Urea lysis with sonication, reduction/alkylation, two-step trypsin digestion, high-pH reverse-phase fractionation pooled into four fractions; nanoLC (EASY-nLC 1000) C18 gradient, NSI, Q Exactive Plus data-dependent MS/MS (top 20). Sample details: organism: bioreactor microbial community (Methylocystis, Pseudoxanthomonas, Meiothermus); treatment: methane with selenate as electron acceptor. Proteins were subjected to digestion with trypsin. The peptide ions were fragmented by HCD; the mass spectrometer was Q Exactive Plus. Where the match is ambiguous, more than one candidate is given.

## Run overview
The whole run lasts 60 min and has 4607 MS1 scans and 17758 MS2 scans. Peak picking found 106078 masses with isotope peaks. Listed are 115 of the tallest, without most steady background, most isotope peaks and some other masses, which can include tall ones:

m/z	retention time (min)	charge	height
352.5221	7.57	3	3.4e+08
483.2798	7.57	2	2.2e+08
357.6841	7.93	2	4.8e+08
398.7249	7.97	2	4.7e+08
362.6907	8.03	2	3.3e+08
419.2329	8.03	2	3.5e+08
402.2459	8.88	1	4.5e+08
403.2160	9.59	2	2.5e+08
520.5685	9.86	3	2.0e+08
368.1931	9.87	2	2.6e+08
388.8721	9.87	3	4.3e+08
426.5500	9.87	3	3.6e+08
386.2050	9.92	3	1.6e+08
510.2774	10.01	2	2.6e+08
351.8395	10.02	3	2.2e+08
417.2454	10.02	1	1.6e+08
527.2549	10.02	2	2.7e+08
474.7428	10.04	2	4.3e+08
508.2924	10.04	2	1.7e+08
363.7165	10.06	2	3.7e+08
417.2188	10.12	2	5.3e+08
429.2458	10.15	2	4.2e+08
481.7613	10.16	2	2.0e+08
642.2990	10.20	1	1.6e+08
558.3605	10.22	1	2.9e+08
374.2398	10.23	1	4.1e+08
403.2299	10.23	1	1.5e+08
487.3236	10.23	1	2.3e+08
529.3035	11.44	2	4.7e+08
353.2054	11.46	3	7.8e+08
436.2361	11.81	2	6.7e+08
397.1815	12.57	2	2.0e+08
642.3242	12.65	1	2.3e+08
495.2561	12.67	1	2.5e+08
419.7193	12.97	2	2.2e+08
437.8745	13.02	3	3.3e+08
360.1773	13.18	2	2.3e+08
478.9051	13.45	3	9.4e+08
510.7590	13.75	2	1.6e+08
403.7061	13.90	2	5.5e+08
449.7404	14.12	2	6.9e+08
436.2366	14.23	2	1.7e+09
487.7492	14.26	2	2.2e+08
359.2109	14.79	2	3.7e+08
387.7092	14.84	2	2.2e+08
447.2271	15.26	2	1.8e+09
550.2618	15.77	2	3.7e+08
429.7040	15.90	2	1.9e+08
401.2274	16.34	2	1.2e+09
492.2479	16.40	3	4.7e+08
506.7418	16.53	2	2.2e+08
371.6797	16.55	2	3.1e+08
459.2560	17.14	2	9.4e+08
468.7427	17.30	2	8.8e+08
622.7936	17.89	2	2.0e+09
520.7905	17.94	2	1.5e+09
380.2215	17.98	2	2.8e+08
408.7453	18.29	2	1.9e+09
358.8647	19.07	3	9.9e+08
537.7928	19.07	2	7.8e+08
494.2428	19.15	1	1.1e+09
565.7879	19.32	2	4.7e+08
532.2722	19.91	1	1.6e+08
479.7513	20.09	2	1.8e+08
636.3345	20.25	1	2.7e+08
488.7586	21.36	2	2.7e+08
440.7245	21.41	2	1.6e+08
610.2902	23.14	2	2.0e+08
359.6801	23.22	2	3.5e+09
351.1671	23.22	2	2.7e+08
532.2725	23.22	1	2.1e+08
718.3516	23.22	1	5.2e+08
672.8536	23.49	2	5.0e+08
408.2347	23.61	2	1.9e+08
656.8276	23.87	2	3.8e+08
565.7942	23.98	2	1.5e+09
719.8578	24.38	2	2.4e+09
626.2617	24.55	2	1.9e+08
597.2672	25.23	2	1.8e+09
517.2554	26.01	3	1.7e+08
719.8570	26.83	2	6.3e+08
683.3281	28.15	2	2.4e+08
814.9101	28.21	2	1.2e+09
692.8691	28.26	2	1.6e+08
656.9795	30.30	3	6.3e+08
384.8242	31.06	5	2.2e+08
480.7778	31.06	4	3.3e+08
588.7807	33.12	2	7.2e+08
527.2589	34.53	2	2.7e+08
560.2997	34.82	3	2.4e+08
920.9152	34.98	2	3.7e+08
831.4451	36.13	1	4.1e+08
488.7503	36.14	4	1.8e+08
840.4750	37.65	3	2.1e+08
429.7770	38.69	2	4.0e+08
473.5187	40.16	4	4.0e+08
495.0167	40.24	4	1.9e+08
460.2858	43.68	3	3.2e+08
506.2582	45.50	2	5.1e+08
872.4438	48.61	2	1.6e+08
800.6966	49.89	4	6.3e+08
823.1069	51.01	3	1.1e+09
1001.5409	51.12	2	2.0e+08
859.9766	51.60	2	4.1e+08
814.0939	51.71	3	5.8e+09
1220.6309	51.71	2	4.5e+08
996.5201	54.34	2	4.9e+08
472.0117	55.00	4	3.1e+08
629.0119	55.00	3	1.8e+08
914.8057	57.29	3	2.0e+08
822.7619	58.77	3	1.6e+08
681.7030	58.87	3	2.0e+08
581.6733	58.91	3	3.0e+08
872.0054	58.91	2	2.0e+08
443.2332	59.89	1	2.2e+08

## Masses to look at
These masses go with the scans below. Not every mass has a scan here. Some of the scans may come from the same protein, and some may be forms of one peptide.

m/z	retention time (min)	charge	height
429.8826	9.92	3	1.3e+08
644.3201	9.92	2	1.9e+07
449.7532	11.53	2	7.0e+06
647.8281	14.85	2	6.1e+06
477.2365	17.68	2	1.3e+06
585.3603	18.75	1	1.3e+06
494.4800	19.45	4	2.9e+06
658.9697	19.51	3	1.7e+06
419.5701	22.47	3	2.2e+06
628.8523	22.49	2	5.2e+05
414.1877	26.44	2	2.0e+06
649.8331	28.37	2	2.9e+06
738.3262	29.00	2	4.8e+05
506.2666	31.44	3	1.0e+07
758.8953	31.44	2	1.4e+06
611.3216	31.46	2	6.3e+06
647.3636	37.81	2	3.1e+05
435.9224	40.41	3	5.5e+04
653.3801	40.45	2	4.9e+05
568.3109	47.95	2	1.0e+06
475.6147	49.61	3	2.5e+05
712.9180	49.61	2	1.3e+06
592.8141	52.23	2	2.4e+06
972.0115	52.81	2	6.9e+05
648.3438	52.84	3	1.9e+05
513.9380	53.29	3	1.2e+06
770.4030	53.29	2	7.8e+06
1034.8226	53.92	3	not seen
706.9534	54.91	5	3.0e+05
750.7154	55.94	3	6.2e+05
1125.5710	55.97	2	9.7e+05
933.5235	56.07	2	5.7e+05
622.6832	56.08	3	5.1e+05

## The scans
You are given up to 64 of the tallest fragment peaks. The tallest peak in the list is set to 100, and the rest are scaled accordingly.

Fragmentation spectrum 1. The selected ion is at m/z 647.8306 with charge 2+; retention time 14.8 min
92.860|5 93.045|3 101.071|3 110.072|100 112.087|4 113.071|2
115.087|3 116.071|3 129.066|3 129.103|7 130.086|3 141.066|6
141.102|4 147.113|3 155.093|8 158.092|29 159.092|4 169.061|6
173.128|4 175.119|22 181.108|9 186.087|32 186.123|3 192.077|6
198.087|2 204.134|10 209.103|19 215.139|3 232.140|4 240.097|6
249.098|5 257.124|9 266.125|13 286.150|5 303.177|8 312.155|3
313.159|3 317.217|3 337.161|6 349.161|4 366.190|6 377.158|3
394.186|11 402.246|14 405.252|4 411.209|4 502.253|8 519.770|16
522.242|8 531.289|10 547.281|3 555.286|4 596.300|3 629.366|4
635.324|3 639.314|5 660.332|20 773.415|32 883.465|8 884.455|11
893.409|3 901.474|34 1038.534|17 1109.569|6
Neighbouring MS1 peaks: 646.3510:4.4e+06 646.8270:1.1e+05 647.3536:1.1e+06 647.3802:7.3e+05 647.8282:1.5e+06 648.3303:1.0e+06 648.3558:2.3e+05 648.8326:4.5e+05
Assignments:
y1 +R: 175.119
y3 +GA: 303.177
y4 +V: 402.246
y5 +E: 531.289
y6 +E: 660.332
y7 +I: 773.415
y8 +Q: 901.474
y9 +H: 1038.534
y9(2+): 519.770
y10 +A: 1109.569
y10(2+): 555.286
b2 +NA: 186.087
b3 +A: 257.124
b4 +H: 394.186
b5 +Q: 522.242
b6 +I: 635.324
b8 +EE: 893.409
y3-17: 286.150
y8-18: 883.465
y8-17: 884.455
b2-17: 169.061
b3-17: 240.097
b4-17: 377.158
a2: 158.092
a4: 366.190
p-17(2+): 639.314
int GA: 129.066
int AH-28: 181.108
int AH: 209.103
int HQ: 266.125
int AHQ: 337.161
immonium Q: 101.071
immonium H: 110.072
immonium R-17: 112.087
Likeliest peptide: NAAHQIEEVGAR
P(correct): 75%
Other possibilities: anything else (prob. 25%)

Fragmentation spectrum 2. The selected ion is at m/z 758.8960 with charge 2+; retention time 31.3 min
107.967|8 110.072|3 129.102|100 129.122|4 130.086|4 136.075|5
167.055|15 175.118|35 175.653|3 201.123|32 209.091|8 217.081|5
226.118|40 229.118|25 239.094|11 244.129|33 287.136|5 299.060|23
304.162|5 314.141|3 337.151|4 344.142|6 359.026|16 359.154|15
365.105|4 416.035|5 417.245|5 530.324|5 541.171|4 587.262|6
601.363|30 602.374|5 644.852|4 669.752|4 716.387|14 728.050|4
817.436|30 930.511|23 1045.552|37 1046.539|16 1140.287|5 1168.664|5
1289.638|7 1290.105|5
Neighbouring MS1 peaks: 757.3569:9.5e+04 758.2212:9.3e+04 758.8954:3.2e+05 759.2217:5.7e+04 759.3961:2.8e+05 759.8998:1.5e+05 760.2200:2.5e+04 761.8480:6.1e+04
Assignments:
y1 +R: 175.118
y2 +E: 304.162
y6: 716.387
y7 +T: 817.436
y8 +L: 930.511
y9 +D: 1045.552
y11(2+) +DK: 644.852
b2 +VE: 229.118
b3 +D: 344.142
b5 +KD: 587.262
y2-17: 287.136
a2: 201.123
int DKD: 359.154
Likeliest peptide: VEDKDLTEALVER
P(correct): 98%
Other possibilities: nothing close
Source protein: Trigger factor (tig, A0A9W6GSF0, Methylocystis echinoides)

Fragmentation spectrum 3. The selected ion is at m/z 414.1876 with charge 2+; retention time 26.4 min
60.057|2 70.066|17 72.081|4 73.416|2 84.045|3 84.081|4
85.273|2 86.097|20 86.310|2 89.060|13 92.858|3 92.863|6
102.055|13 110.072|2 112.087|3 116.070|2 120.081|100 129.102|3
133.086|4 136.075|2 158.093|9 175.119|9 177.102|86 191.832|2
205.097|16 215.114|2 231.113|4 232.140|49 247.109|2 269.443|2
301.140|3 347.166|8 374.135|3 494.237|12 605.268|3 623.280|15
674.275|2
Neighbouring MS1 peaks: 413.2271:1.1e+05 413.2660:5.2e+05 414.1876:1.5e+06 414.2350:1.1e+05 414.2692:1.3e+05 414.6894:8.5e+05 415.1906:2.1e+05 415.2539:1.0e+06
Assignments:
y1 +R: 175.119
y2 +G: 232.140
y3 +D: 347.166
y4 +F: 494.237
y5 +E: 623.280
b2 +GF: 205.097
y1-17: 158.093
y2-17: 215.114
y5-18: 605.268
a2: 177.102
immonium E-18: 84.045
immonium E: 102.055
immonium R-17: 112.087
immonium F: 120.081
Likeliest peptide: GFEFDGR
P(correct): 90%
Other possibilities: nothing close
Source protein: TonB-dependent receptor (fyuA, A0A9W6GT26, Methylocystis echinoides)

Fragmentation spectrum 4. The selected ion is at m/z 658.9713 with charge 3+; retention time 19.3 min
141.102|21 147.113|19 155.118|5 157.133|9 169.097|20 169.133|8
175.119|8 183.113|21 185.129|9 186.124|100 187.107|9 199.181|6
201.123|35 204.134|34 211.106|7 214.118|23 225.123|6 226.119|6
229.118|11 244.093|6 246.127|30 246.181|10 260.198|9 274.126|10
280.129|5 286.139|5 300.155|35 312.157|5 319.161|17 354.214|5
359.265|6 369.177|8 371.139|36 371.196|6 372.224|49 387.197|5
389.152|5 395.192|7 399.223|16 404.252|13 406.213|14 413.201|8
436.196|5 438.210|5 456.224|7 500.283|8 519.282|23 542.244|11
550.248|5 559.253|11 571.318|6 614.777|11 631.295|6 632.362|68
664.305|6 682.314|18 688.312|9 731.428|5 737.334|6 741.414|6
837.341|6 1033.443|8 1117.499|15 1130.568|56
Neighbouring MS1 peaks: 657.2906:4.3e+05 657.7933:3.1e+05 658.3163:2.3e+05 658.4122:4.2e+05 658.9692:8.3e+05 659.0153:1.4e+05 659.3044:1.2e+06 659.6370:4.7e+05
Assignments:
y1 +K: 147.113
y2 +G: 204.134
y3 +N[+0.9840]: 319.161
y4 +H: 456.224
y6 +PE: 682.314
y10: 1117.499
y10(2+): 559.253
y13(2+) +LDQ: 737.334
b2 +EV: 229.118
b3 +C[+57.0215]: 389.152
y2-18: 186.124
y2-17: 187.107
y4-18: 438.210
y6-18: 664.305
y10-18(2+): 550.248
y11-17(2+): 614.777
b2-18: 211.106
b3-18: 371.139
a2: 201.123
int PSNH: 436.196
Likeliest peptide: EVC[+57.0215]LLDQPSNHPEHN[+0.9840]GK
P(correct): 99%
Other possibilities: nothing close
Source protein: Elongation factor Ts (tsf, A0A9W6LSS5, Methylocystis echinoides)

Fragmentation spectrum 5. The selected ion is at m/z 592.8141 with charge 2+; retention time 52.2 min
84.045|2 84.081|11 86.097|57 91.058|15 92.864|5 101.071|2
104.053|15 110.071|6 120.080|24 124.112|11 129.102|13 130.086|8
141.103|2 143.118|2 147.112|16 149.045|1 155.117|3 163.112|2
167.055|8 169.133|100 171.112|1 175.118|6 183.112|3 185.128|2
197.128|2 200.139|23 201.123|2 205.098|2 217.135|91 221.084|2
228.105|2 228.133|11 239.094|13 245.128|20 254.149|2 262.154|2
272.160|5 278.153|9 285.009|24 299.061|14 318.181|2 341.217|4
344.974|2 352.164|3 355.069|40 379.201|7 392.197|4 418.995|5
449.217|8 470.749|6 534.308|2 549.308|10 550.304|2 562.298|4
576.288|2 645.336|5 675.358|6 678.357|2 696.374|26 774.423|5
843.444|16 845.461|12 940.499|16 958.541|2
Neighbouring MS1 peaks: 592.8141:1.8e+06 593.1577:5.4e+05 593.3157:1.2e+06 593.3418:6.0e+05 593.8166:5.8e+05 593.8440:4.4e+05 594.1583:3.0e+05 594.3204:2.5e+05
Assignments:
y1 +K: 147.112
y2 +M: 278.153
y3 +T: 379.201
y5 +GL: 549.308
y6 +F: 696.374
y7 +F: 843.444
y8 +P: 940.499
y8(2+): 470.749
b2 +LM: 245.128
y1-18: 129.102
y1-17: 130.086
y6-18: 678.357
a2: 217.135
int GL-28: 143.118
int GL: 171.112
int FG: 205.098
int GLT-18: 254.149
int GLT: 272.160
int FGL: 318.181
int FFG: 352.164
int PFF: 392.197
int PFFG: 449.217
int PFFGL: 562.298
immonium K-17: 84.081
immonium L/I: 86.097
immonium M: 104.053
immonium F: 120.080
Likeliest peptide: LMPFFGLTMK
P(correct): 99%
Other possibilities: nothing close
Source protein: Ferredoxin--NADP reductase (EHO51_13580, A0A3G8M7E5, Methylocystis rosea)

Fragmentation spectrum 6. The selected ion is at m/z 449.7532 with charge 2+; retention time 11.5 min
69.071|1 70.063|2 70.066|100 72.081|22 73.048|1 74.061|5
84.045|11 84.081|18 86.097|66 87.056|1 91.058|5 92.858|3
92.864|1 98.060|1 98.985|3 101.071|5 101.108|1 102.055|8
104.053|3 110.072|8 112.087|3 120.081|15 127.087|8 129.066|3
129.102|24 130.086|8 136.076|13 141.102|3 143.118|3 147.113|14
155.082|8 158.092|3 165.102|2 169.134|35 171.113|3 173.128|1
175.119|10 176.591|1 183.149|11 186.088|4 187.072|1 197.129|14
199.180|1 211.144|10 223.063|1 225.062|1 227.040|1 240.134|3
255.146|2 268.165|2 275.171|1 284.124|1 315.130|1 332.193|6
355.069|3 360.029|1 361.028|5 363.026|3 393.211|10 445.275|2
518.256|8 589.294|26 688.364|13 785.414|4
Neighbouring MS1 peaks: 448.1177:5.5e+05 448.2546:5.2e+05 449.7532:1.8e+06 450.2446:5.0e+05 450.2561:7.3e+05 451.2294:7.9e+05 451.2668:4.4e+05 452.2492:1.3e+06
Assignments:
y1 +K: 147.113
y2 +Q: 275.171
y3 +G: 332.193
y5 +GE: 518.256
y6 +A: 589.294
y7 +V: 688.364
y8 +P: 785.414
y8(2+): 393.211
b2 +LP: 211.144
y1-18: 129.102
y1-17: 130.086
a2: 183.149
int AG: 129.066
int VA-28: 143.118
int GQ-28: 158.092
int PV-28: 169.134
int VA: 171.113
int GQ: 186.088
int GE: 187.072
int PV: 197.129
int PVA: 268.165
int EGQ: 315.130
immonium P: 70.066
immonium V: 72.081
immonium E-18: 84.045
immonium K-17: 84.081
immonium L/I: 86.097
immonium Q: 101.071
immonium K: 101.108
immonium E: 102.055
Likeliest peptide: LPVAGEGQK
P(correct): 99%
Other possibilities: nothing close
Source protein: Rhodanese domain-containing protein (LMG27198_05450, A0A9W6LQK2, Methylocystis echinoides)

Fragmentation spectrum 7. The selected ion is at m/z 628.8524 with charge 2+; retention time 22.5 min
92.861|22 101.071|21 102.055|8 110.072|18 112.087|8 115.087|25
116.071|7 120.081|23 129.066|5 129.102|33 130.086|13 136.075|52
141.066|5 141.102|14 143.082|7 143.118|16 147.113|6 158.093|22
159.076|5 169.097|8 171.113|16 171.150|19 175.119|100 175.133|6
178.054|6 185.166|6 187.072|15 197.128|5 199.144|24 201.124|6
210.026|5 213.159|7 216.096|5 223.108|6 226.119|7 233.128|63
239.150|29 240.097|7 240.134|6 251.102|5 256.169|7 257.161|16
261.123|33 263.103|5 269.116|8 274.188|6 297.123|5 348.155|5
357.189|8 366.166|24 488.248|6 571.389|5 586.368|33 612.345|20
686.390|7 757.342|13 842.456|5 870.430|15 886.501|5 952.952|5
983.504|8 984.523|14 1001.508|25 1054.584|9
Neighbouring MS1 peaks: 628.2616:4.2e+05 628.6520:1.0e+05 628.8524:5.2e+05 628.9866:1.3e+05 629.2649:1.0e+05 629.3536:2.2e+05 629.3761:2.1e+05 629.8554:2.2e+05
Assignments:
y1 +R: 175.119
y2 +V: 274.188
y5 +ALL: 571.389
y8 +GEE: 886.501
y9 +D: 1001.508
b7: 757.342
b8 +L: 870.430
b9 +L: 983.504
y1-17: 158.093
y2-17: 257.161
b2-17: 239.150
immonium E: 102.055
immonium R-17: 112.087
Likeliest peptide: VRDGEEALLVR
P(correct): 99%
Other possibilities: nothing close
Source protein: Cation efflux system protein (LMG27198_29570, A0A9W6LSR3, Methylocystis echinoides)

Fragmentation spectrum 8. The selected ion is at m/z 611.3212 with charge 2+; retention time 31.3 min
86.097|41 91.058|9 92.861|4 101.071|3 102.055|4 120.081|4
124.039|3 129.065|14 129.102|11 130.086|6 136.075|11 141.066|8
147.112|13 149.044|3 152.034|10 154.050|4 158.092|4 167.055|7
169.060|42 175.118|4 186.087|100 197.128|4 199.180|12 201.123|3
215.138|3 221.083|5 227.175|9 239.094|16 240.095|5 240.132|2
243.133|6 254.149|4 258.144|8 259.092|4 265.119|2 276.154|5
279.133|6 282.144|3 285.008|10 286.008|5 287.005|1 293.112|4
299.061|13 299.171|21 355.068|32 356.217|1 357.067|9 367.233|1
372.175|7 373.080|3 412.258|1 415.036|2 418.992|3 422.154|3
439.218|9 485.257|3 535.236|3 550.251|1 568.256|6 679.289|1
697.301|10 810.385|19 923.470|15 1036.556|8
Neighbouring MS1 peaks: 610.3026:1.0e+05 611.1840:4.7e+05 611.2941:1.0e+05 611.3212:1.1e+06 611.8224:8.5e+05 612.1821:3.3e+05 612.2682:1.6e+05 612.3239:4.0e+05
Assignments:
y1 +K: 147.112
y2 +E: 276.154
y3 +Y: 439.218
y4 +E: 568.256
y5 +E: 697.301
y6 +L: 810.385
y7 +I: 923.470
y8 +L: 1036.556
b2 +GQ: 186.087
b3 +L: 299.171
b4 +I: 412.258
y1-18: 129.102
y1-17: 130.086
y2-18: 258.144
y4-18: 550.251
y5-18: 679.289
b2-17: 169.060
b3-17: 282.144
a2: 158.092
int LI-28: 199.180
int LE-28: 215.138
int LI: 227.175
int LE: 243.133
int EE: 259.092
int EY-28: 265.119
int EY: 293.112
int ILE: 356.217
int LEE: 372.175
int EEY: 422.154
int ILEE: 485.257
int LEEY: 535.236
immonium L/I: 86.097
immonium Q: 101.071
immonium E: 102.055
immonium Y: 136.075
Likeliest peptide: GQLILEEYEK
P(correct): 99%
Other possibilities: nothing close
Source protein: Cysteine desulfurase (LMG27198_24450, A0A9W6GV16, Methylocystis echinoides)

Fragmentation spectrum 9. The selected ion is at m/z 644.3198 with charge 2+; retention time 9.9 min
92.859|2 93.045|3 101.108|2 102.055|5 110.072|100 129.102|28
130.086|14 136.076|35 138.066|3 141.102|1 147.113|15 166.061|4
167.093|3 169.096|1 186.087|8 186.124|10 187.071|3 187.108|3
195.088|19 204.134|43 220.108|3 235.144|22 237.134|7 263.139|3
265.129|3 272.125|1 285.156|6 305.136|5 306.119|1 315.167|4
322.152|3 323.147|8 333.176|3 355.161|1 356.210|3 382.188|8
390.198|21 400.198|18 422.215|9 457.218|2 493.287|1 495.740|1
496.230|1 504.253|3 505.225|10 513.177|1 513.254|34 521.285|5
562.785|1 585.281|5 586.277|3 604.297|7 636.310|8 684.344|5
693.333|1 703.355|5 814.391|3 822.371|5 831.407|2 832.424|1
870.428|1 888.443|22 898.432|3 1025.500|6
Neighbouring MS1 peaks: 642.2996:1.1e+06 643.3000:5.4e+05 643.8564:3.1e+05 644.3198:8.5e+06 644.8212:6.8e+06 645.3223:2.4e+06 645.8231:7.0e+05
Assignments:
y1 +K: 147.113
y2 +G: 204.134
y3 +Q[+0.9840]: 333.176
y4 +G: 390.198
y5 +D: 505.225
y6 +V: 604.297
y7 +V: 703.355
y9 +GQ: 888.443
y10 +H: 1025.500
y10(2+): 513.254
y11(2+) +V: 562.785
b2 +YV: 263.139
b3 +H: 400.198
b4 +G: 457.218
b5 +Q: 585.281
b6 +V: 684.344
b8 +VD: 898.432
y1-18: 129.102
y1-17: 130.086
y2-18: 186.124
y2-17: 187.108
y3-18: 315.167
y6-18: 586.277
y8-17: 814.391
y9-18: 870.428
y10-18(2+): 504.253
b3-18: 382.188
a2: 235.144
int HG-28: 167.093
int GQ: 186.087
int GQ[+0.9840]: 187.071
int HG: 195.088
int VH: 237.134
int VDG: 272.125
int GQV: 285.156
int HGQ: 323.147
int VHGQ: 422.215
immonium K: 101.108
immonium H: 110.072
immonium Y: 136.076
Likeliest peptide: YVHGQVVDGQ[+0.9840]GK
P(correct): 99%
Other possibilities: nothing close
Source protein: Elongation factor Ts (tsf, A0A9W6LSS5, Methylocystis echinoides)

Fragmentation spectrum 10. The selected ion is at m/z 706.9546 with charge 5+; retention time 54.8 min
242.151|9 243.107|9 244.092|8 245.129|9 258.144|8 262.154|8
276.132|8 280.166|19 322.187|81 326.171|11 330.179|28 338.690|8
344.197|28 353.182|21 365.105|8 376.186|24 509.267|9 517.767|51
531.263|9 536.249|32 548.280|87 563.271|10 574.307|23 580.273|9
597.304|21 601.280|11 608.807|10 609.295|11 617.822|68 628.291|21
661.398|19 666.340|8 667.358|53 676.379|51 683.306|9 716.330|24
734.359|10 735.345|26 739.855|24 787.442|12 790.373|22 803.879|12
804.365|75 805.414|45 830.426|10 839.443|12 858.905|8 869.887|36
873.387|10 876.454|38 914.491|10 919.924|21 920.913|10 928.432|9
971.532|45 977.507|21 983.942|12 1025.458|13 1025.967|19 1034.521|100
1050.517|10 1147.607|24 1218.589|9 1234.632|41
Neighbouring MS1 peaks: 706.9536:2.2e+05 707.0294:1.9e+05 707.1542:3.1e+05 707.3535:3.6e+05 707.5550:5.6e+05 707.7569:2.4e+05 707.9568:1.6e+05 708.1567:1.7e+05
Assignments:
y2 +FR: 322.187
y4 +PE: 548.280
y5 +K: 676.379
y5(2+): 338.690
y6 +E: 805.414
y7 +A: 876.454
y8 +T: 977.507
y9 +G: 1034.521
y9(2+): 517.767
y10 +L: 1147.607
y10(2+): 574.307
y11 +S: 1234.632
y11(2+): 617.822
y12(2+) +V: 667.358
b2 +QI: 242.151
y5-17(2+): 330.179
y15-17(2+): 830.426
b3-18: 353.182
b5-18: 597.304
b6-18: 734.359
b6-17: 735.345
b10-17(2+): 609.295
b13-18(2+): 803.879
b13-17(2+): 804.365
b14-17(2+): 869.887
b16-17(2+): 983.942
int NE: 244.092
int PF: 245.129
int EK: 258.144
Likeliest peptide: QIEPFHPTFHFNEMVETLVSLGTAEKPEFR
P(correct): 90%
Other possibilities: nothing close
Source protein: Ferredoxin--NADP reductase (EHO51_13580, A0A3G8M7E5, Methylocystis rosea)

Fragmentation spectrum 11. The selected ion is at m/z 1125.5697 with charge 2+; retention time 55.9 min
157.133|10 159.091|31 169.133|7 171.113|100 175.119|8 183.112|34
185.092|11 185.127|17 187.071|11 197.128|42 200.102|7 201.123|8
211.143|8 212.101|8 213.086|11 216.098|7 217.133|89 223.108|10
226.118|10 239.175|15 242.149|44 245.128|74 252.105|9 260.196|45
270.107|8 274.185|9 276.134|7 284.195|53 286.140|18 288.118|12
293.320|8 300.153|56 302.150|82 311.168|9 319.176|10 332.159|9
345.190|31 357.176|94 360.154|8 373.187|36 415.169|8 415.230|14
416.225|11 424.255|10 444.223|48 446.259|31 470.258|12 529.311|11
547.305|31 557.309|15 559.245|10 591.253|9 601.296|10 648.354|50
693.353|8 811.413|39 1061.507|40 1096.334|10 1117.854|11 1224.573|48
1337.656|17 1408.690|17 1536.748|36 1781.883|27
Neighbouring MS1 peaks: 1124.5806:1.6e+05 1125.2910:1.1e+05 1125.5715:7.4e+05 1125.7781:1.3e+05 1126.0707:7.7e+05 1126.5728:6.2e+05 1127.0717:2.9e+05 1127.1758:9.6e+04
Assignments:
y2 +LK: 260.196
y4 +GE: 446.259
y5 +T: 547.305
y6 +T: 648.354
y7 +Y: 811.413
y9 +SY: 1061.507
y10 +Y: 1224.573
y11 +L: 1337.656
y12 +A: 1408.690
y14 +GA: 1536.748
b2 +IG: 171.113
b3 +L: 284.195
b5 +AD: 470.258
int GAA: 200.102
int GLA: 242.149
int TGE-18: 270.107
int FGA: 276.134
int TGE: 288.118
int LAD: 300.153
int PFG: 302.150
int GLAD: 357.176
int DPF: 360.154
int PFGA: 373.187
int PFGAA: 444.223
int PFGAAL: 557.309
Likeliest peptide: IGLADPFGAALYSYYTTGELK
P(correct): 99%
Other possibilities: nothing close
Source protein: Cysteine synthase A (F7D13_00430, A0ABX6EFH0, Methylocystis rosea)

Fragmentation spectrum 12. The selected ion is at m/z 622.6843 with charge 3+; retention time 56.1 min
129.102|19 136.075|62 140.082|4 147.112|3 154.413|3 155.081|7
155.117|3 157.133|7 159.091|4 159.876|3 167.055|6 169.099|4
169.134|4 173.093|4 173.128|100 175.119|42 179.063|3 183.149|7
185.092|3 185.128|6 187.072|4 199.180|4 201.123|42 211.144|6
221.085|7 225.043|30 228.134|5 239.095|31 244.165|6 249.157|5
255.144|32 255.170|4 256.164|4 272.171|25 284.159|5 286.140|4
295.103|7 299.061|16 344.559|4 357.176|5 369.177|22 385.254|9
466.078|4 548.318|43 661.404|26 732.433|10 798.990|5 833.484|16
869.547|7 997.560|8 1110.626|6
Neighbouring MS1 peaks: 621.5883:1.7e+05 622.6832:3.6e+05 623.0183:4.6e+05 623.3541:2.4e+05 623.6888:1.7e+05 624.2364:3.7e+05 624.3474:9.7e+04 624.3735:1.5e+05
Assignments:
y1 +R: 175.119
y2 +P: 272.171
y3 +L: 385.254
y4 +Y: 548.318
y5 +L: 661.404
y6 +A: 732.433
y7 +T: 833.484
b2 +TV: 201.123
y2-17: 255.144
b3-18: 284.159
a2: 173.128
int TA-18: 155.081
int AL-28: 157.133
int TA: 173.093
int LP-28: 183.149
int AL: 185.128
int GE: 187.072
int LP: 211.144
int VGE: 286.140
int GEVA: 357.176
immonium Y: 136.075
Likeliest peptide: TVTVGEVALYTALYLPR
P(correct): 99%
Other possibilities: nothing close
Source protein: Mesaconyl-CoA hydratase (LMG27198_19960, A0A9W6GU99, Methylocystis echinoides)

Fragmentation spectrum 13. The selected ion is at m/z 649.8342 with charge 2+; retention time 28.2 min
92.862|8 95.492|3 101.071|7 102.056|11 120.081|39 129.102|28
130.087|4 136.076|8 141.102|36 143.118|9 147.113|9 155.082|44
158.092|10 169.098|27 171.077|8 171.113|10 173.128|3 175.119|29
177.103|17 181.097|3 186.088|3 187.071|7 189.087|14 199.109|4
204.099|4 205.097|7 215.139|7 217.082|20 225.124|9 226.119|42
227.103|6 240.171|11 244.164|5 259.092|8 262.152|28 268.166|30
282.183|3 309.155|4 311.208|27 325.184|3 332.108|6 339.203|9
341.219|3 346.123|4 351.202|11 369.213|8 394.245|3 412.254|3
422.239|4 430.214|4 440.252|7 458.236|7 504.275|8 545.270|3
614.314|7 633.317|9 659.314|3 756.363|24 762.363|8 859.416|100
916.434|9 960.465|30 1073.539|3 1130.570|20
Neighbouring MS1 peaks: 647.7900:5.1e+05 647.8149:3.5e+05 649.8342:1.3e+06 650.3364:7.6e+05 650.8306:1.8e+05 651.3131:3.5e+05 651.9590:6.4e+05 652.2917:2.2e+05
Assignments:
y1 +R: 175.119
y2 +S: 262.152
y4 +LE: 504.275
y5 +E: 633.317
y6 +E: 762.363
y7 +P: 859.416
y7(2+): 430.214
y8 +T: 960.465
y9 +L: 1073.539
y10 +G: 1130.570
y11(2+) +P: 614.314
b2 +AP: 169.098
b3 +G: 226.119
b4 +L: 339.203
b5 +T: 440.252
y1-17: 158.092
b5-18: 422.239
a2: 141.102
a4: 311.208
a5: 412.254
int GL-28: 143.118
int PG: 155.082
int GL: 171.113
int TP-18: 181.097
int ES-28: 189.087
int TP: 199.109
int LT: 215.139
int ES: 217.082
int PE: 227.103
int EE: 259.092
int PGL: 268.166
int PGLT: 369.213
immonium E: 102.056
Likeliest peptide: APGLTPEELESR
P(correct): 99%
Other possibilities: nothing close
Source protein: Cation efflux system protein (LMG27198_29570, A0A9W6LSR3, Methylocystis echinoides)

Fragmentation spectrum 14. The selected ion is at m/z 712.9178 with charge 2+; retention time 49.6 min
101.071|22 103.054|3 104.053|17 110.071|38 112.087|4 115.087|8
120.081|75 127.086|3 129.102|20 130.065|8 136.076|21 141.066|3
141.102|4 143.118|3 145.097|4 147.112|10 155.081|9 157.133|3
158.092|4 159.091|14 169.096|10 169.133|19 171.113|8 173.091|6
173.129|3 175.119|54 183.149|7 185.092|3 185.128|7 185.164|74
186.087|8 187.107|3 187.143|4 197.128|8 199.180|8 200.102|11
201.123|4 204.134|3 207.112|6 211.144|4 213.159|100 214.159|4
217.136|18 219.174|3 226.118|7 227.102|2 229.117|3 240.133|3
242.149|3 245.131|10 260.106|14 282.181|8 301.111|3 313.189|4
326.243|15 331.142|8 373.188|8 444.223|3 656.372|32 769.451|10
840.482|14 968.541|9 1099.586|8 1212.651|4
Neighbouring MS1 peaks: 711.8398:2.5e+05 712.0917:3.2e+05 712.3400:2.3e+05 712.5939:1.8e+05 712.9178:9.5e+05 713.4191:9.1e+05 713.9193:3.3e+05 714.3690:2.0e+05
Assignments:
y1 +R: 175.119
y8: 840.482
y9 +Q: 968.541
y10 +M: 1099.586
y11 +L: 1212.651
b2 +LV: 213.159
b3 +L: 326.243
b6 +MQA: 656.372
b7 +L: 769.451
y1-17: 158.092
a2: 185.164
int PA-28: 141.102
int AL-28: 157.133
int PA: 169.096
int LP-28: 183.149
int AL: 185.128
int QA: 200.102
int LP: 211.144
int LM-28: 217.136
int LM: 245.131
int MQ: 260.106
int ALP: 282.181
int MQA: 331.142
int LMQ: 373.188
int LMQA: 444.223
immonium Q: 101.071
immonium M: 104.053
immonium R-17: 112.087
Likeliest peptide: LVLMQALPALAER
P(correct): 99%
Other possibilities: nothing close
Source protein: Beta-ribofuranosylaminobenzene 5'-phosphate synthase (LMG27198_06120, A0A9W6GRP6, Methylocystis echinoides)

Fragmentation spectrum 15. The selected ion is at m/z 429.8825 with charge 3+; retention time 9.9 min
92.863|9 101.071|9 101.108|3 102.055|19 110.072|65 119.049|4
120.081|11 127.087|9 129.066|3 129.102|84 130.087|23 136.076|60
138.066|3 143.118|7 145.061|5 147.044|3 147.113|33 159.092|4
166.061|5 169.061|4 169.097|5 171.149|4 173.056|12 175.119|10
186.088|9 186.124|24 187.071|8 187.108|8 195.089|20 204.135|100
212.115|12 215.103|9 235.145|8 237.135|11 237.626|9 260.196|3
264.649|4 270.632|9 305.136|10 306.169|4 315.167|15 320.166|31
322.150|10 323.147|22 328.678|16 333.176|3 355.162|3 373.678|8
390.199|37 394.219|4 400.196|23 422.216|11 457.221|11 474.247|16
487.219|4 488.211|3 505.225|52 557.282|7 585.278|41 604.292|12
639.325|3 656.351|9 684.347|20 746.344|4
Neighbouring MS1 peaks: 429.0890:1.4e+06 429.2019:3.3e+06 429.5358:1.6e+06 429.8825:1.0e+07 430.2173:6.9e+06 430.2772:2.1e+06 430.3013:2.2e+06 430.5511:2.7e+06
The same neutral mass as scan 9, at another charge and at about the same time. Shared peaks include that scan's b5, b6, y1, y2, y3, y4, y5 and y6.
Assignments:
y1 +K: 147.113
y2 +G: 204.135
y3 +Q[+0.9840]: 333.176
y4 +G: 390.199
y5 +D: 505.225
y6 +V: 604.292
b3 +YVH: 400.196
b4 +G: 457.221
b5 +Q: 585.278
b6 +V: 684.347
y1-18: 129.102
y1-17: 130.087
y2-18: 186.124
y2-17: 187.108
y3-18: 315.167
y5-18: 487.219
a2: 235.145
a5: 557.282
a6: 656.351
int DG-28: 145.061
int DG: 173.056
int GQ: 186.088
int GQ[+0.9840]: 187.071
int HG: 195.089
int VD: 215.103
int VH: 237.135
int HGQ: 323.147
int VHGQ: 422.216
immonium Q: 101.071
immonium K: 101.108
immonium H: 110.072
immonium Y: 136.076
Likeliest peptide: YVHGQVVDGQ[+0.9840]GK
P(correct): 99%
Other possibilities: nothing close
Source protein: Elongation factor Ts (tsf, A0A9W6LSS5, Methylocystis echinoides)

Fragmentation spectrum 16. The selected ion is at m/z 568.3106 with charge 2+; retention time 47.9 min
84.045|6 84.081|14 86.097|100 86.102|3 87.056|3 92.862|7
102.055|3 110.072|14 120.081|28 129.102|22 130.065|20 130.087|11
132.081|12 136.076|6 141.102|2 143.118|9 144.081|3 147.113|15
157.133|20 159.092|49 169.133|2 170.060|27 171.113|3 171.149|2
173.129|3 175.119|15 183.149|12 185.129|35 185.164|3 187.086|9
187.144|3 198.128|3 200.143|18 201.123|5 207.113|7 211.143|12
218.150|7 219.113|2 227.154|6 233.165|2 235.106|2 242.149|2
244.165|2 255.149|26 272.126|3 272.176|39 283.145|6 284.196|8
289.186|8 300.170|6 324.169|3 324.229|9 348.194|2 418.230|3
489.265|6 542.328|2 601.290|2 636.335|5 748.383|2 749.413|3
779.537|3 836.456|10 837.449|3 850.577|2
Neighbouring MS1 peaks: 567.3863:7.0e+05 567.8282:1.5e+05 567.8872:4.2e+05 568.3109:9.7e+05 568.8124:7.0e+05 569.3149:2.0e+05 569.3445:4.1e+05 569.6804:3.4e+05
Assignments: none made
Likeliest peptide: unassigned

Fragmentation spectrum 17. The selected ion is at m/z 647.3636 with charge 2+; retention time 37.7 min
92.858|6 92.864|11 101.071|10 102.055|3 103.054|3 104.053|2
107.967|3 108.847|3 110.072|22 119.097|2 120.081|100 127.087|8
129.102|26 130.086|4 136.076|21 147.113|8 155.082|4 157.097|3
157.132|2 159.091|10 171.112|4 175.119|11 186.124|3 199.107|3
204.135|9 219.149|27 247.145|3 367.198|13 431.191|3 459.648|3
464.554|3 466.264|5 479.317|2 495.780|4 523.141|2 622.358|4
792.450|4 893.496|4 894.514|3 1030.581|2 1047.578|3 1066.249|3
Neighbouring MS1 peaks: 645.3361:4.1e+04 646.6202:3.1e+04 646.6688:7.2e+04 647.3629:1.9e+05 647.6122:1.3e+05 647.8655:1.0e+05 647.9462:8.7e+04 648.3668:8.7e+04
Assignments:
y1 +K: 147.113
y2 +G: 204.135
y3 +Y: 367.198
y4 +V: 466.264
y6 +GV: 622.358
y8 +GI: 792.450
y9 +T: 893.496
y10(2+) +P: 495.780
y11 +G: 1047.578
b2 +VF: 247.145
y1-18: 129.102
y1-17: 130.086
y2-18: 186.124
a2: 219.149
int GP-28: 127.087
int GP: 155.082
int GV: 157.097
int GI: 171.112
int PT: 199.107
immonium F: 120.081
immonium Y: 136.076
Likeliest peptide: VFGPTGIGVVYGK
P(correct): 99%
Other possibilities: nothing close
Source protein: Cysteine desulfurase (LMG27198_24450, A0A9W6GV16, Methylocystis echinoides)

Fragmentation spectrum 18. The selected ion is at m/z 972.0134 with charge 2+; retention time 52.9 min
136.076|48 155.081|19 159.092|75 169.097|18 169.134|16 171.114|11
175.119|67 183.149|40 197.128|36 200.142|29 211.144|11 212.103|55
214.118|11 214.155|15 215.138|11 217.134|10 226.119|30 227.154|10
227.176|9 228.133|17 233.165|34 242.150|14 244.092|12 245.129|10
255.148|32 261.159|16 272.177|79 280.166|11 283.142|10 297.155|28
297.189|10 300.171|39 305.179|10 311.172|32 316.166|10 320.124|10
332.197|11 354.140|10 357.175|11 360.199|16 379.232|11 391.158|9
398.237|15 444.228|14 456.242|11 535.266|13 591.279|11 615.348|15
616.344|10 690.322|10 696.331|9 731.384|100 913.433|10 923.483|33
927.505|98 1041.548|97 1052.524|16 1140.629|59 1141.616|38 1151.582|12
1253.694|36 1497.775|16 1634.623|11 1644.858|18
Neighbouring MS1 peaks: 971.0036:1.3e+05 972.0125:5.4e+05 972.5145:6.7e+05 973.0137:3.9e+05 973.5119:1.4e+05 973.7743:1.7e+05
Assignments:
y1 +R: 175.119
y4 +TVC[+57.0215]: 535.266
y6 +PV: 731.384
y8 +PV: 927.505
y9 +N: 1041.548
y10 +V: 1140.629
y11 +L: 1253.694
b2 +WL: 300.171
b6: 690.322
a2: 272.177
int PV-28: 169.134
int PV: 197.128
int NP: 212.103
int VN: 214.118
int LF-28: 233.165
int GAL: 242.150
int DGA: 244.092
int LF: 261.159
int VNP: 311.172
int FDG: 320.124
int DGAL: 357.175
int FDGA: 391.158
int ALVN: 398.237
immonium W: 159.092
Likeliest peptide: WLFDGALVNPVPVTVC[+57.0215]R
P(correct): 99%
Other possibilities: nothing close
Source protein: PNPLA domain-containing protein (LMG27198_18800, A0A9W6LRU2, Methylocystis echinoides)

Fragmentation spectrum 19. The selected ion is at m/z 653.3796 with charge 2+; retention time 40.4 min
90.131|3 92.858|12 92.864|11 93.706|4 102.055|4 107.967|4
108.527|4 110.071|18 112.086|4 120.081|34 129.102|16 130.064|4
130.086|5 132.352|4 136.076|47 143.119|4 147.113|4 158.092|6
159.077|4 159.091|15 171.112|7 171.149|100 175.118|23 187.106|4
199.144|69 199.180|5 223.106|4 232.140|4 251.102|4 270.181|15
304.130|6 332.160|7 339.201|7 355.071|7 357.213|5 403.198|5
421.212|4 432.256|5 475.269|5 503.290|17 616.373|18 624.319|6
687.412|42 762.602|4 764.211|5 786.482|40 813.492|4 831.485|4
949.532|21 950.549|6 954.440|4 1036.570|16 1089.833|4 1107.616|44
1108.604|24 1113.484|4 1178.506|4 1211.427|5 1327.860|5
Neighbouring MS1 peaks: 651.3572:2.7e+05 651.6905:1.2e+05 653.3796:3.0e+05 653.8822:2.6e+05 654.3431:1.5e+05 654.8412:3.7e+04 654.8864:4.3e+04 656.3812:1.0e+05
Assignments:
y1 +R: 175.118
y2 +G: 232.140
y4 +SL: 432.256
y5 +A: 503.290
y6 +L: 616.373
y8 +AV: 786.482
y9 +Y: 949.532
y9(2+): 475.269
y10 +S: 1036.570
y11 +A: 1107.616
b2 +VV: 199.144
b3 +A: 270.181
b4 +S: 357.213
y1-17: 158.092
b4-18: 339.201
a2: 171.149
int VA-28: 143.119
int AS: 159.077
int VA: 171.112
int SY-28: 223.106
int SY: 251.102
immonium R-17: 112.086
immonium Y: 136.076
Likeliest peptide: VVASYAVLASLGR
P(correct): 85%
Other possibilities: VVASYVALASLGR (prob. 10%)
The order of two neighbouring residues is in doubt.
Source protein: Channel protein TolC (EHO51_14790, A0A3G8M804, Methylocystis rosea)

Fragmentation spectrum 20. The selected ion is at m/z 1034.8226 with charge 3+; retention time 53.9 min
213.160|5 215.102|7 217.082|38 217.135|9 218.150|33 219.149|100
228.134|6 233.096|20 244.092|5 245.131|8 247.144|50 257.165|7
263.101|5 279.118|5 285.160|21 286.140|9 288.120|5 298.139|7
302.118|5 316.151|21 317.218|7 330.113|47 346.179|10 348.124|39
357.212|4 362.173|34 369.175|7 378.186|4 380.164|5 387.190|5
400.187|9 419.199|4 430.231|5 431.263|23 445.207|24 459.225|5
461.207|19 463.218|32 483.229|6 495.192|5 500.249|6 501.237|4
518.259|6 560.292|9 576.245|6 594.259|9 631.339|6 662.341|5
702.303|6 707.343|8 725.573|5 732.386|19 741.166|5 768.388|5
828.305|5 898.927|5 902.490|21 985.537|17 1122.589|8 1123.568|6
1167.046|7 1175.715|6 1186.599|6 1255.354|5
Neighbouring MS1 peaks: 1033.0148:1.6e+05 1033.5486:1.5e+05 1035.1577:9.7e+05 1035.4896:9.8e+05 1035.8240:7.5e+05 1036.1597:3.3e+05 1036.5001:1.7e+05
Assignments:
y2 +AK: 218.150
y3 +V: 317.218
y4 +N: 431.263
y6 +AE: 631.339
y7 +T: 732.386
y9 +GI: 902.490
b2 +FV: 247.144
b3 +D: 362.173
b4 +T: 463.218
b5 +M: 594.259
b6 +I: 707.343
b4-18: 445.207
b5-18: 576.245
a2: 219.149
int VD: 215.102
int DT: 217.082
int MI-28: 217.135
int TM: 233.096
int EN: 244.092
int MI: 245.131
int IDG: 286.140
int TDA: 288.120
int VDT-18: 298.139
int VDT: 316.151
int DTM-18: 330.113
int TMI: 346.179
int DTM: 348.124
int DGLT: 387.190
int DTMI: 461.207
Likeliest peptide: FVDTMIIDGLTDAFNN[+0.9840]YHMGITAENVAK at M+1
P(correct): 50%
Other possibilities: FVDTMIIDGLTDAFN[+0.9840]NYHMGITAENVAK at M+1 (prob. 40%)
Source protein: Beta-ketothiolase (LMG27198_11200, A0A9W6GS91, Methylocystis echinoides)

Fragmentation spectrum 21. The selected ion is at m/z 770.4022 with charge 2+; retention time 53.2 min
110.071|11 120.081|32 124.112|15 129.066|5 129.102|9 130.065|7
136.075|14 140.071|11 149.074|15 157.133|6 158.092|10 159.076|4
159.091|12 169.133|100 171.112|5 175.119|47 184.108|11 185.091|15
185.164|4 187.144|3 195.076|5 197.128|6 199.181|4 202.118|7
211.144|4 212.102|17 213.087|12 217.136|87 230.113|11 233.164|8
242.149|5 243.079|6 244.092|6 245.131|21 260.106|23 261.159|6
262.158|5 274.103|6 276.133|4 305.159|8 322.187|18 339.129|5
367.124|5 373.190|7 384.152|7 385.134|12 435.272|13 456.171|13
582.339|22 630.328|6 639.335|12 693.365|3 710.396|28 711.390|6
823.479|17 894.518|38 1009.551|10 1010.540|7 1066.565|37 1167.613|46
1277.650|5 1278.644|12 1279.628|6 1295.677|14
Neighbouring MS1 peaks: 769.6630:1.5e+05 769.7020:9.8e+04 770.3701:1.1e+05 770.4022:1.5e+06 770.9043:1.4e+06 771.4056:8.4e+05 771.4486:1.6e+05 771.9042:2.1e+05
Assignments:
y1 +R: 175.119
y2 +F: 322.187
y3 +L: 435.272
y4 +F: 582.339
y5 +Q: 710.396
y6 +L: 823.479
y7 +A: 894.518
y8 +D: 1009.551
y9 +G: 1066.565
y10 +T: 1167.613
y11 +Q: 1295.677
b2 +IM: 245.131
b3 +Q: 373.190
y1-17: 158.092
y2-17: 305.159
y5-17: 693.365
y11-18: 1277.650
y11-17: 1278.644
y11-18(2+): 639.335
a2: 217.136
int TG: 159.076
int QT-28: 202.118
int QT-18: 212.102
int QT: 230.113
int FL-28: 233.164
int LQ: 242.149
int GDA: 244.092
int MQ: 260.106
int FL: 261.159
int TGD: 274.103
int QF: 276.133
immonium F: 120.081
Likeliest peptide: IMQTGDALQFLFR
P(correct): 99%
Other possibilities: nothing close
Source protein: Enoyl-CoA hydratase (fadB_1, A0A9W6GX55, Methylocystis echinoides)

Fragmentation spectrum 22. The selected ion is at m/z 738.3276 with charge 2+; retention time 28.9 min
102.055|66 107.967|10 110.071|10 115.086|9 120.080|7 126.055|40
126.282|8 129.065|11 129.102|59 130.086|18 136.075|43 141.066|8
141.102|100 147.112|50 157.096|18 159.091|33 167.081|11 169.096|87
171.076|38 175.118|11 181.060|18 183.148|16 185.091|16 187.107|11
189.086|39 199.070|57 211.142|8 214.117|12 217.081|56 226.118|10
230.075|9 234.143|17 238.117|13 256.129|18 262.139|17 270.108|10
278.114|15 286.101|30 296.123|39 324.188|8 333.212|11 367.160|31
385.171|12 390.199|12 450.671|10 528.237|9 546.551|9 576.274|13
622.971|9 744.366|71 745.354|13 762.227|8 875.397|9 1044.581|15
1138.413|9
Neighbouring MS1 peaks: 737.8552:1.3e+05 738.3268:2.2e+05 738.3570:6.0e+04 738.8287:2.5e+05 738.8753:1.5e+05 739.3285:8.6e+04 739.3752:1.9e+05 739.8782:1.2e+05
Assignments:
y1 +K: 147.112
y2 +D: 262.139
y3 +Q: 390.199
y4 +W: 576.274
y6 +PA: 744.366
y7 +M: 875.397
b2 +ES: 217.081
b4 +PA: 385.171
y1-18: 129.102
y1-17: 130.086
b2-18: 199.070
b3-18: 296.123
b4-18: 367.160
a1: 102.055
a2: 189.086
int PA-28: 141.102
int SP-28: 157.096
int SP-18: 167.081
int PA: 169.096
int SP: 185.091
int SPA-18: 238.117
int SPA: 256.129
immonium W: 159.091
Likeliest peptide: ESPASEMPAWQDK
P(correct): 99%
Other possibilities: nothing close
Source protein: Probable potassium transport system protein Kup (kup2_1, A0A9W6GVZ7, Methylocystis echinoides)

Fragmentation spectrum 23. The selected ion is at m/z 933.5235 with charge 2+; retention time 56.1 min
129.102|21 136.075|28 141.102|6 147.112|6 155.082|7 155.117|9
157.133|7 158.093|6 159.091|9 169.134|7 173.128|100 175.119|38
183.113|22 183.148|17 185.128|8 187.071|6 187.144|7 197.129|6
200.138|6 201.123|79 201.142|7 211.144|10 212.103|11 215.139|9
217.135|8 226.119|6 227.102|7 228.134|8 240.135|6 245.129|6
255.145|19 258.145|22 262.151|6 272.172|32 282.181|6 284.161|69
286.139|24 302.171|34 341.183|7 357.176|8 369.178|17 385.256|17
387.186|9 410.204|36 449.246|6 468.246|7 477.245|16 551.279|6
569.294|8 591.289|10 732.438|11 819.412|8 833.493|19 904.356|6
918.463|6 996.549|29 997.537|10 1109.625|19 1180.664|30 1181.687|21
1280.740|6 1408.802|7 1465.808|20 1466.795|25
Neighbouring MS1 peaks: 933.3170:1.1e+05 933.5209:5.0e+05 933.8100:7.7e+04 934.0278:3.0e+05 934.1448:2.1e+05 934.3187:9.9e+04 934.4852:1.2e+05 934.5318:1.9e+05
The same neutral mass as scan 12, at another charge and at about the same time. The peaks in common include scan 12's b2, y1, y2, y3, y6 and y7.
Assignments:
y1 +R: 175.119
y2 +P: 272.172
y3 +L: 385.256
y6 +ALY: 732.438
y7 +T: 833.493
y8 +Y: 996.549
y9 +L: 1109.625
y10 +A: 1180.664
y12 +EV: 1408.802
y13 +G: 1465.808
b2 +TV: 201.123
b3 +T: 302.171
y1-17: 158.093
y2-17: 255.145
b2-18: 183.113
b3-18: 284.161
b6-18: 569.294
a2: 173.128
int AL-28: 157.133
int LP-28: 183.148
int AL: 185.128
int GE: 187.071
int LP: 211.144
int TVG-18: 240.135
int TVG: 258.145
int VGE: 286.139
int GEVA: 357.176
int TVGE: 387.186
immonium Y: 136.075
Likeliest peptide: TVTVGEVALYTALYLPR
P(correct): 99%
Other possibilities: nothing close
Source protein: Mesaconyl-CoA hydratase (LMG27198_19960, A0A9W6GU99, Methylocystis echinoides)

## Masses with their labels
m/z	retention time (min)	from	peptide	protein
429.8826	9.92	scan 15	YVHGQVVDGQ[+0.9840]GK	tsf
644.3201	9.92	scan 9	YVHGQVVDGQ[+0.9840]GK	tsf
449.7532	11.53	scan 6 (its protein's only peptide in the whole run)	LPVAGEGQK	Rhodanese domain-containing protein (A0A9W6LQK2) (rests on one peptide)
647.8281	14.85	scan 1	NAAHQIEEVGAR (uncertain)	-
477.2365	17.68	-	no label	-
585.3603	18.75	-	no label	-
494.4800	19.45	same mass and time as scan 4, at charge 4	EVC[+57.0215]LLDQPSNHPEHN[+0.9840]GK	tsf
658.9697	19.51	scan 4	EVC[+57.0215]LLDQPSNHPEHN[+0.9840]GK	tsf
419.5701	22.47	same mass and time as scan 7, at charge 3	VRDGEEALLVR	Cation efflux system protein (A0A9W6LSR3)
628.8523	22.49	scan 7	VRDGEEALLVR	Cation efflux system protein (A0A9W6LSR3)
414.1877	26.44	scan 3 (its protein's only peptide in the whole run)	GFEFDGR	fyuA (rests on one peptide)
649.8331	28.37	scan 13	APGLTPEELESR	Cation efflux system protein (A0A9W6LSR3)
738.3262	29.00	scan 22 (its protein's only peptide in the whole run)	ESPASEMPAWQDK	Probable potassium transport system protein Kup (A0A9W6GVZ7) (rests on one peptide)
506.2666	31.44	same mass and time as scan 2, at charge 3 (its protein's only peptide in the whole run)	VEDKDLTEALVER	tig (rests on one peptide)
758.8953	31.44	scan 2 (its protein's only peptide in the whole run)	VEDKDLTEALVER	tig (rests on one peptide)
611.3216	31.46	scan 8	GQLILEEYEK	Cysteine desulfurase (A0A9W6GV16)
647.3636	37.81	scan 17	VFGPTGIGVVYGK	Cysteine desulfurase (A0A9W6GV16)
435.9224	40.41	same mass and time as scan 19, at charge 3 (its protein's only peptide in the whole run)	VVASYAVLASLGR	Channel protein TolC (A0A3G8M804) (rests on one peptide)
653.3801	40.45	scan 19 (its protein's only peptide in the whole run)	VVASYAVLASLGR	Channel protein TolC (A0A3G8M804) (rests on one peptide)
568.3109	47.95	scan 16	no label	-
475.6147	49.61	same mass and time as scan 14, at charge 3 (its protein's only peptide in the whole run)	LVLMQALPALAER	Beta-ribofuranosylaminobenzene 5'-phosphate synthase (A0A9W6GRP6) (rests on one peptide)
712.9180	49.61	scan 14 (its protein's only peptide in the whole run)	LVLMQALPALAER	Beta-ribofuranosylaminobenzene 5'-phosphate synthase (A0A9W6GRP6) (rests on one peptide)
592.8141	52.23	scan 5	LMPFFGLTMK	Ferredoxin--NADP reductase (A0A3G8M7E5)
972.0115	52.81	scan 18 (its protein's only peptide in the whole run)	WLFDGALVNPVPVTVC[+57.0215]R	PNPLA domain-containing protein (A0A9W6LRU2) (rests on one peptide)
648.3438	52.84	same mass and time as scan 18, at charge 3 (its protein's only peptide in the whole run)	WLFDGALVNPVPVTVC[+57.0215]R	PNPLA domain-containing protein (A0A9W6LRU2) (rests on one peptide)
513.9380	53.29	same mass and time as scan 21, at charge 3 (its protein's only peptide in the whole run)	IMQTGDALQFLFR	Enoyl-CoA hydratase (A0A9W6GX55) (rests on one peptide)
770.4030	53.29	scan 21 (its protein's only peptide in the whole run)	IMQTGDALQFLFR	Enoyl-CoA hydratase (A0A9W6GX55) (rests on one peptide)
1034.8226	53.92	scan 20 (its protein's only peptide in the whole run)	FVDTMIIDGLTDAFNN[+0.9840]YHMGITAENVAK at M+1 (uncertain)	Beta-ketothiolase (A0A9W6GS91) (rests on one peptide)
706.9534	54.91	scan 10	QIEPFHPTFHFNEMVETLVSLGTAEKPEFR	Ferredoxin--NADP reductase (A0A3G8M7E5)
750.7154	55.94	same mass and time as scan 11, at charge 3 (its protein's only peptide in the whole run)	IGLADPFGAALYSYYTTGELK	Cysteine synthase A (A0ABX6EFH0) (rests on one peptide)
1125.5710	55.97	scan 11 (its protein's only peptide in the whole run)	IGLADPFGAALYSYYTTGELK	Cysteine synthase A (A0ABX6EFH0) (rests on one peptide)
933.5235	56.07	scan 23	TVTVGEVALYTALYLPR	Mesaconyl-CoA hydratase (A0A9W6GU99)
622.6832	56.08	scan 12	TVTVGEVALYTALYLPR	Mesaconyl-CoA hydratase (A0A9W6GU99)

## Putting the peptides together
- Scans 4, 9 and 15: 2 peptides of Elongation factor Ts (tsf, A0A9W6LSS5, Methylocystis echinoides). These scans cover residues 155-166 and 244-260 of its 308 residues.
- Scans 5 and 10: 2 peptides of Ferredoxin--NADP reductase (EHO51_13580, A0A3G8M7E5, Methylocystis rosea). These scans cover residues 79-108 and 252-261 of its 349 residues.
- Scans 7 and 13: 2 peptides of Cation efflux system protein (LMG27198_29570, A0A9W6LSR3, Methylocystis echinoides). These scans cover residues 53-64 and 220-230 of its 1037 residues.
- Scans 8 and 17: 2 peptides of Cysteine desulfurase (LMG27198_24450, A0A9W6GV16, Methylocystis echinoides). These scans cover residues 496-505 and 573-585 of its 752 residues.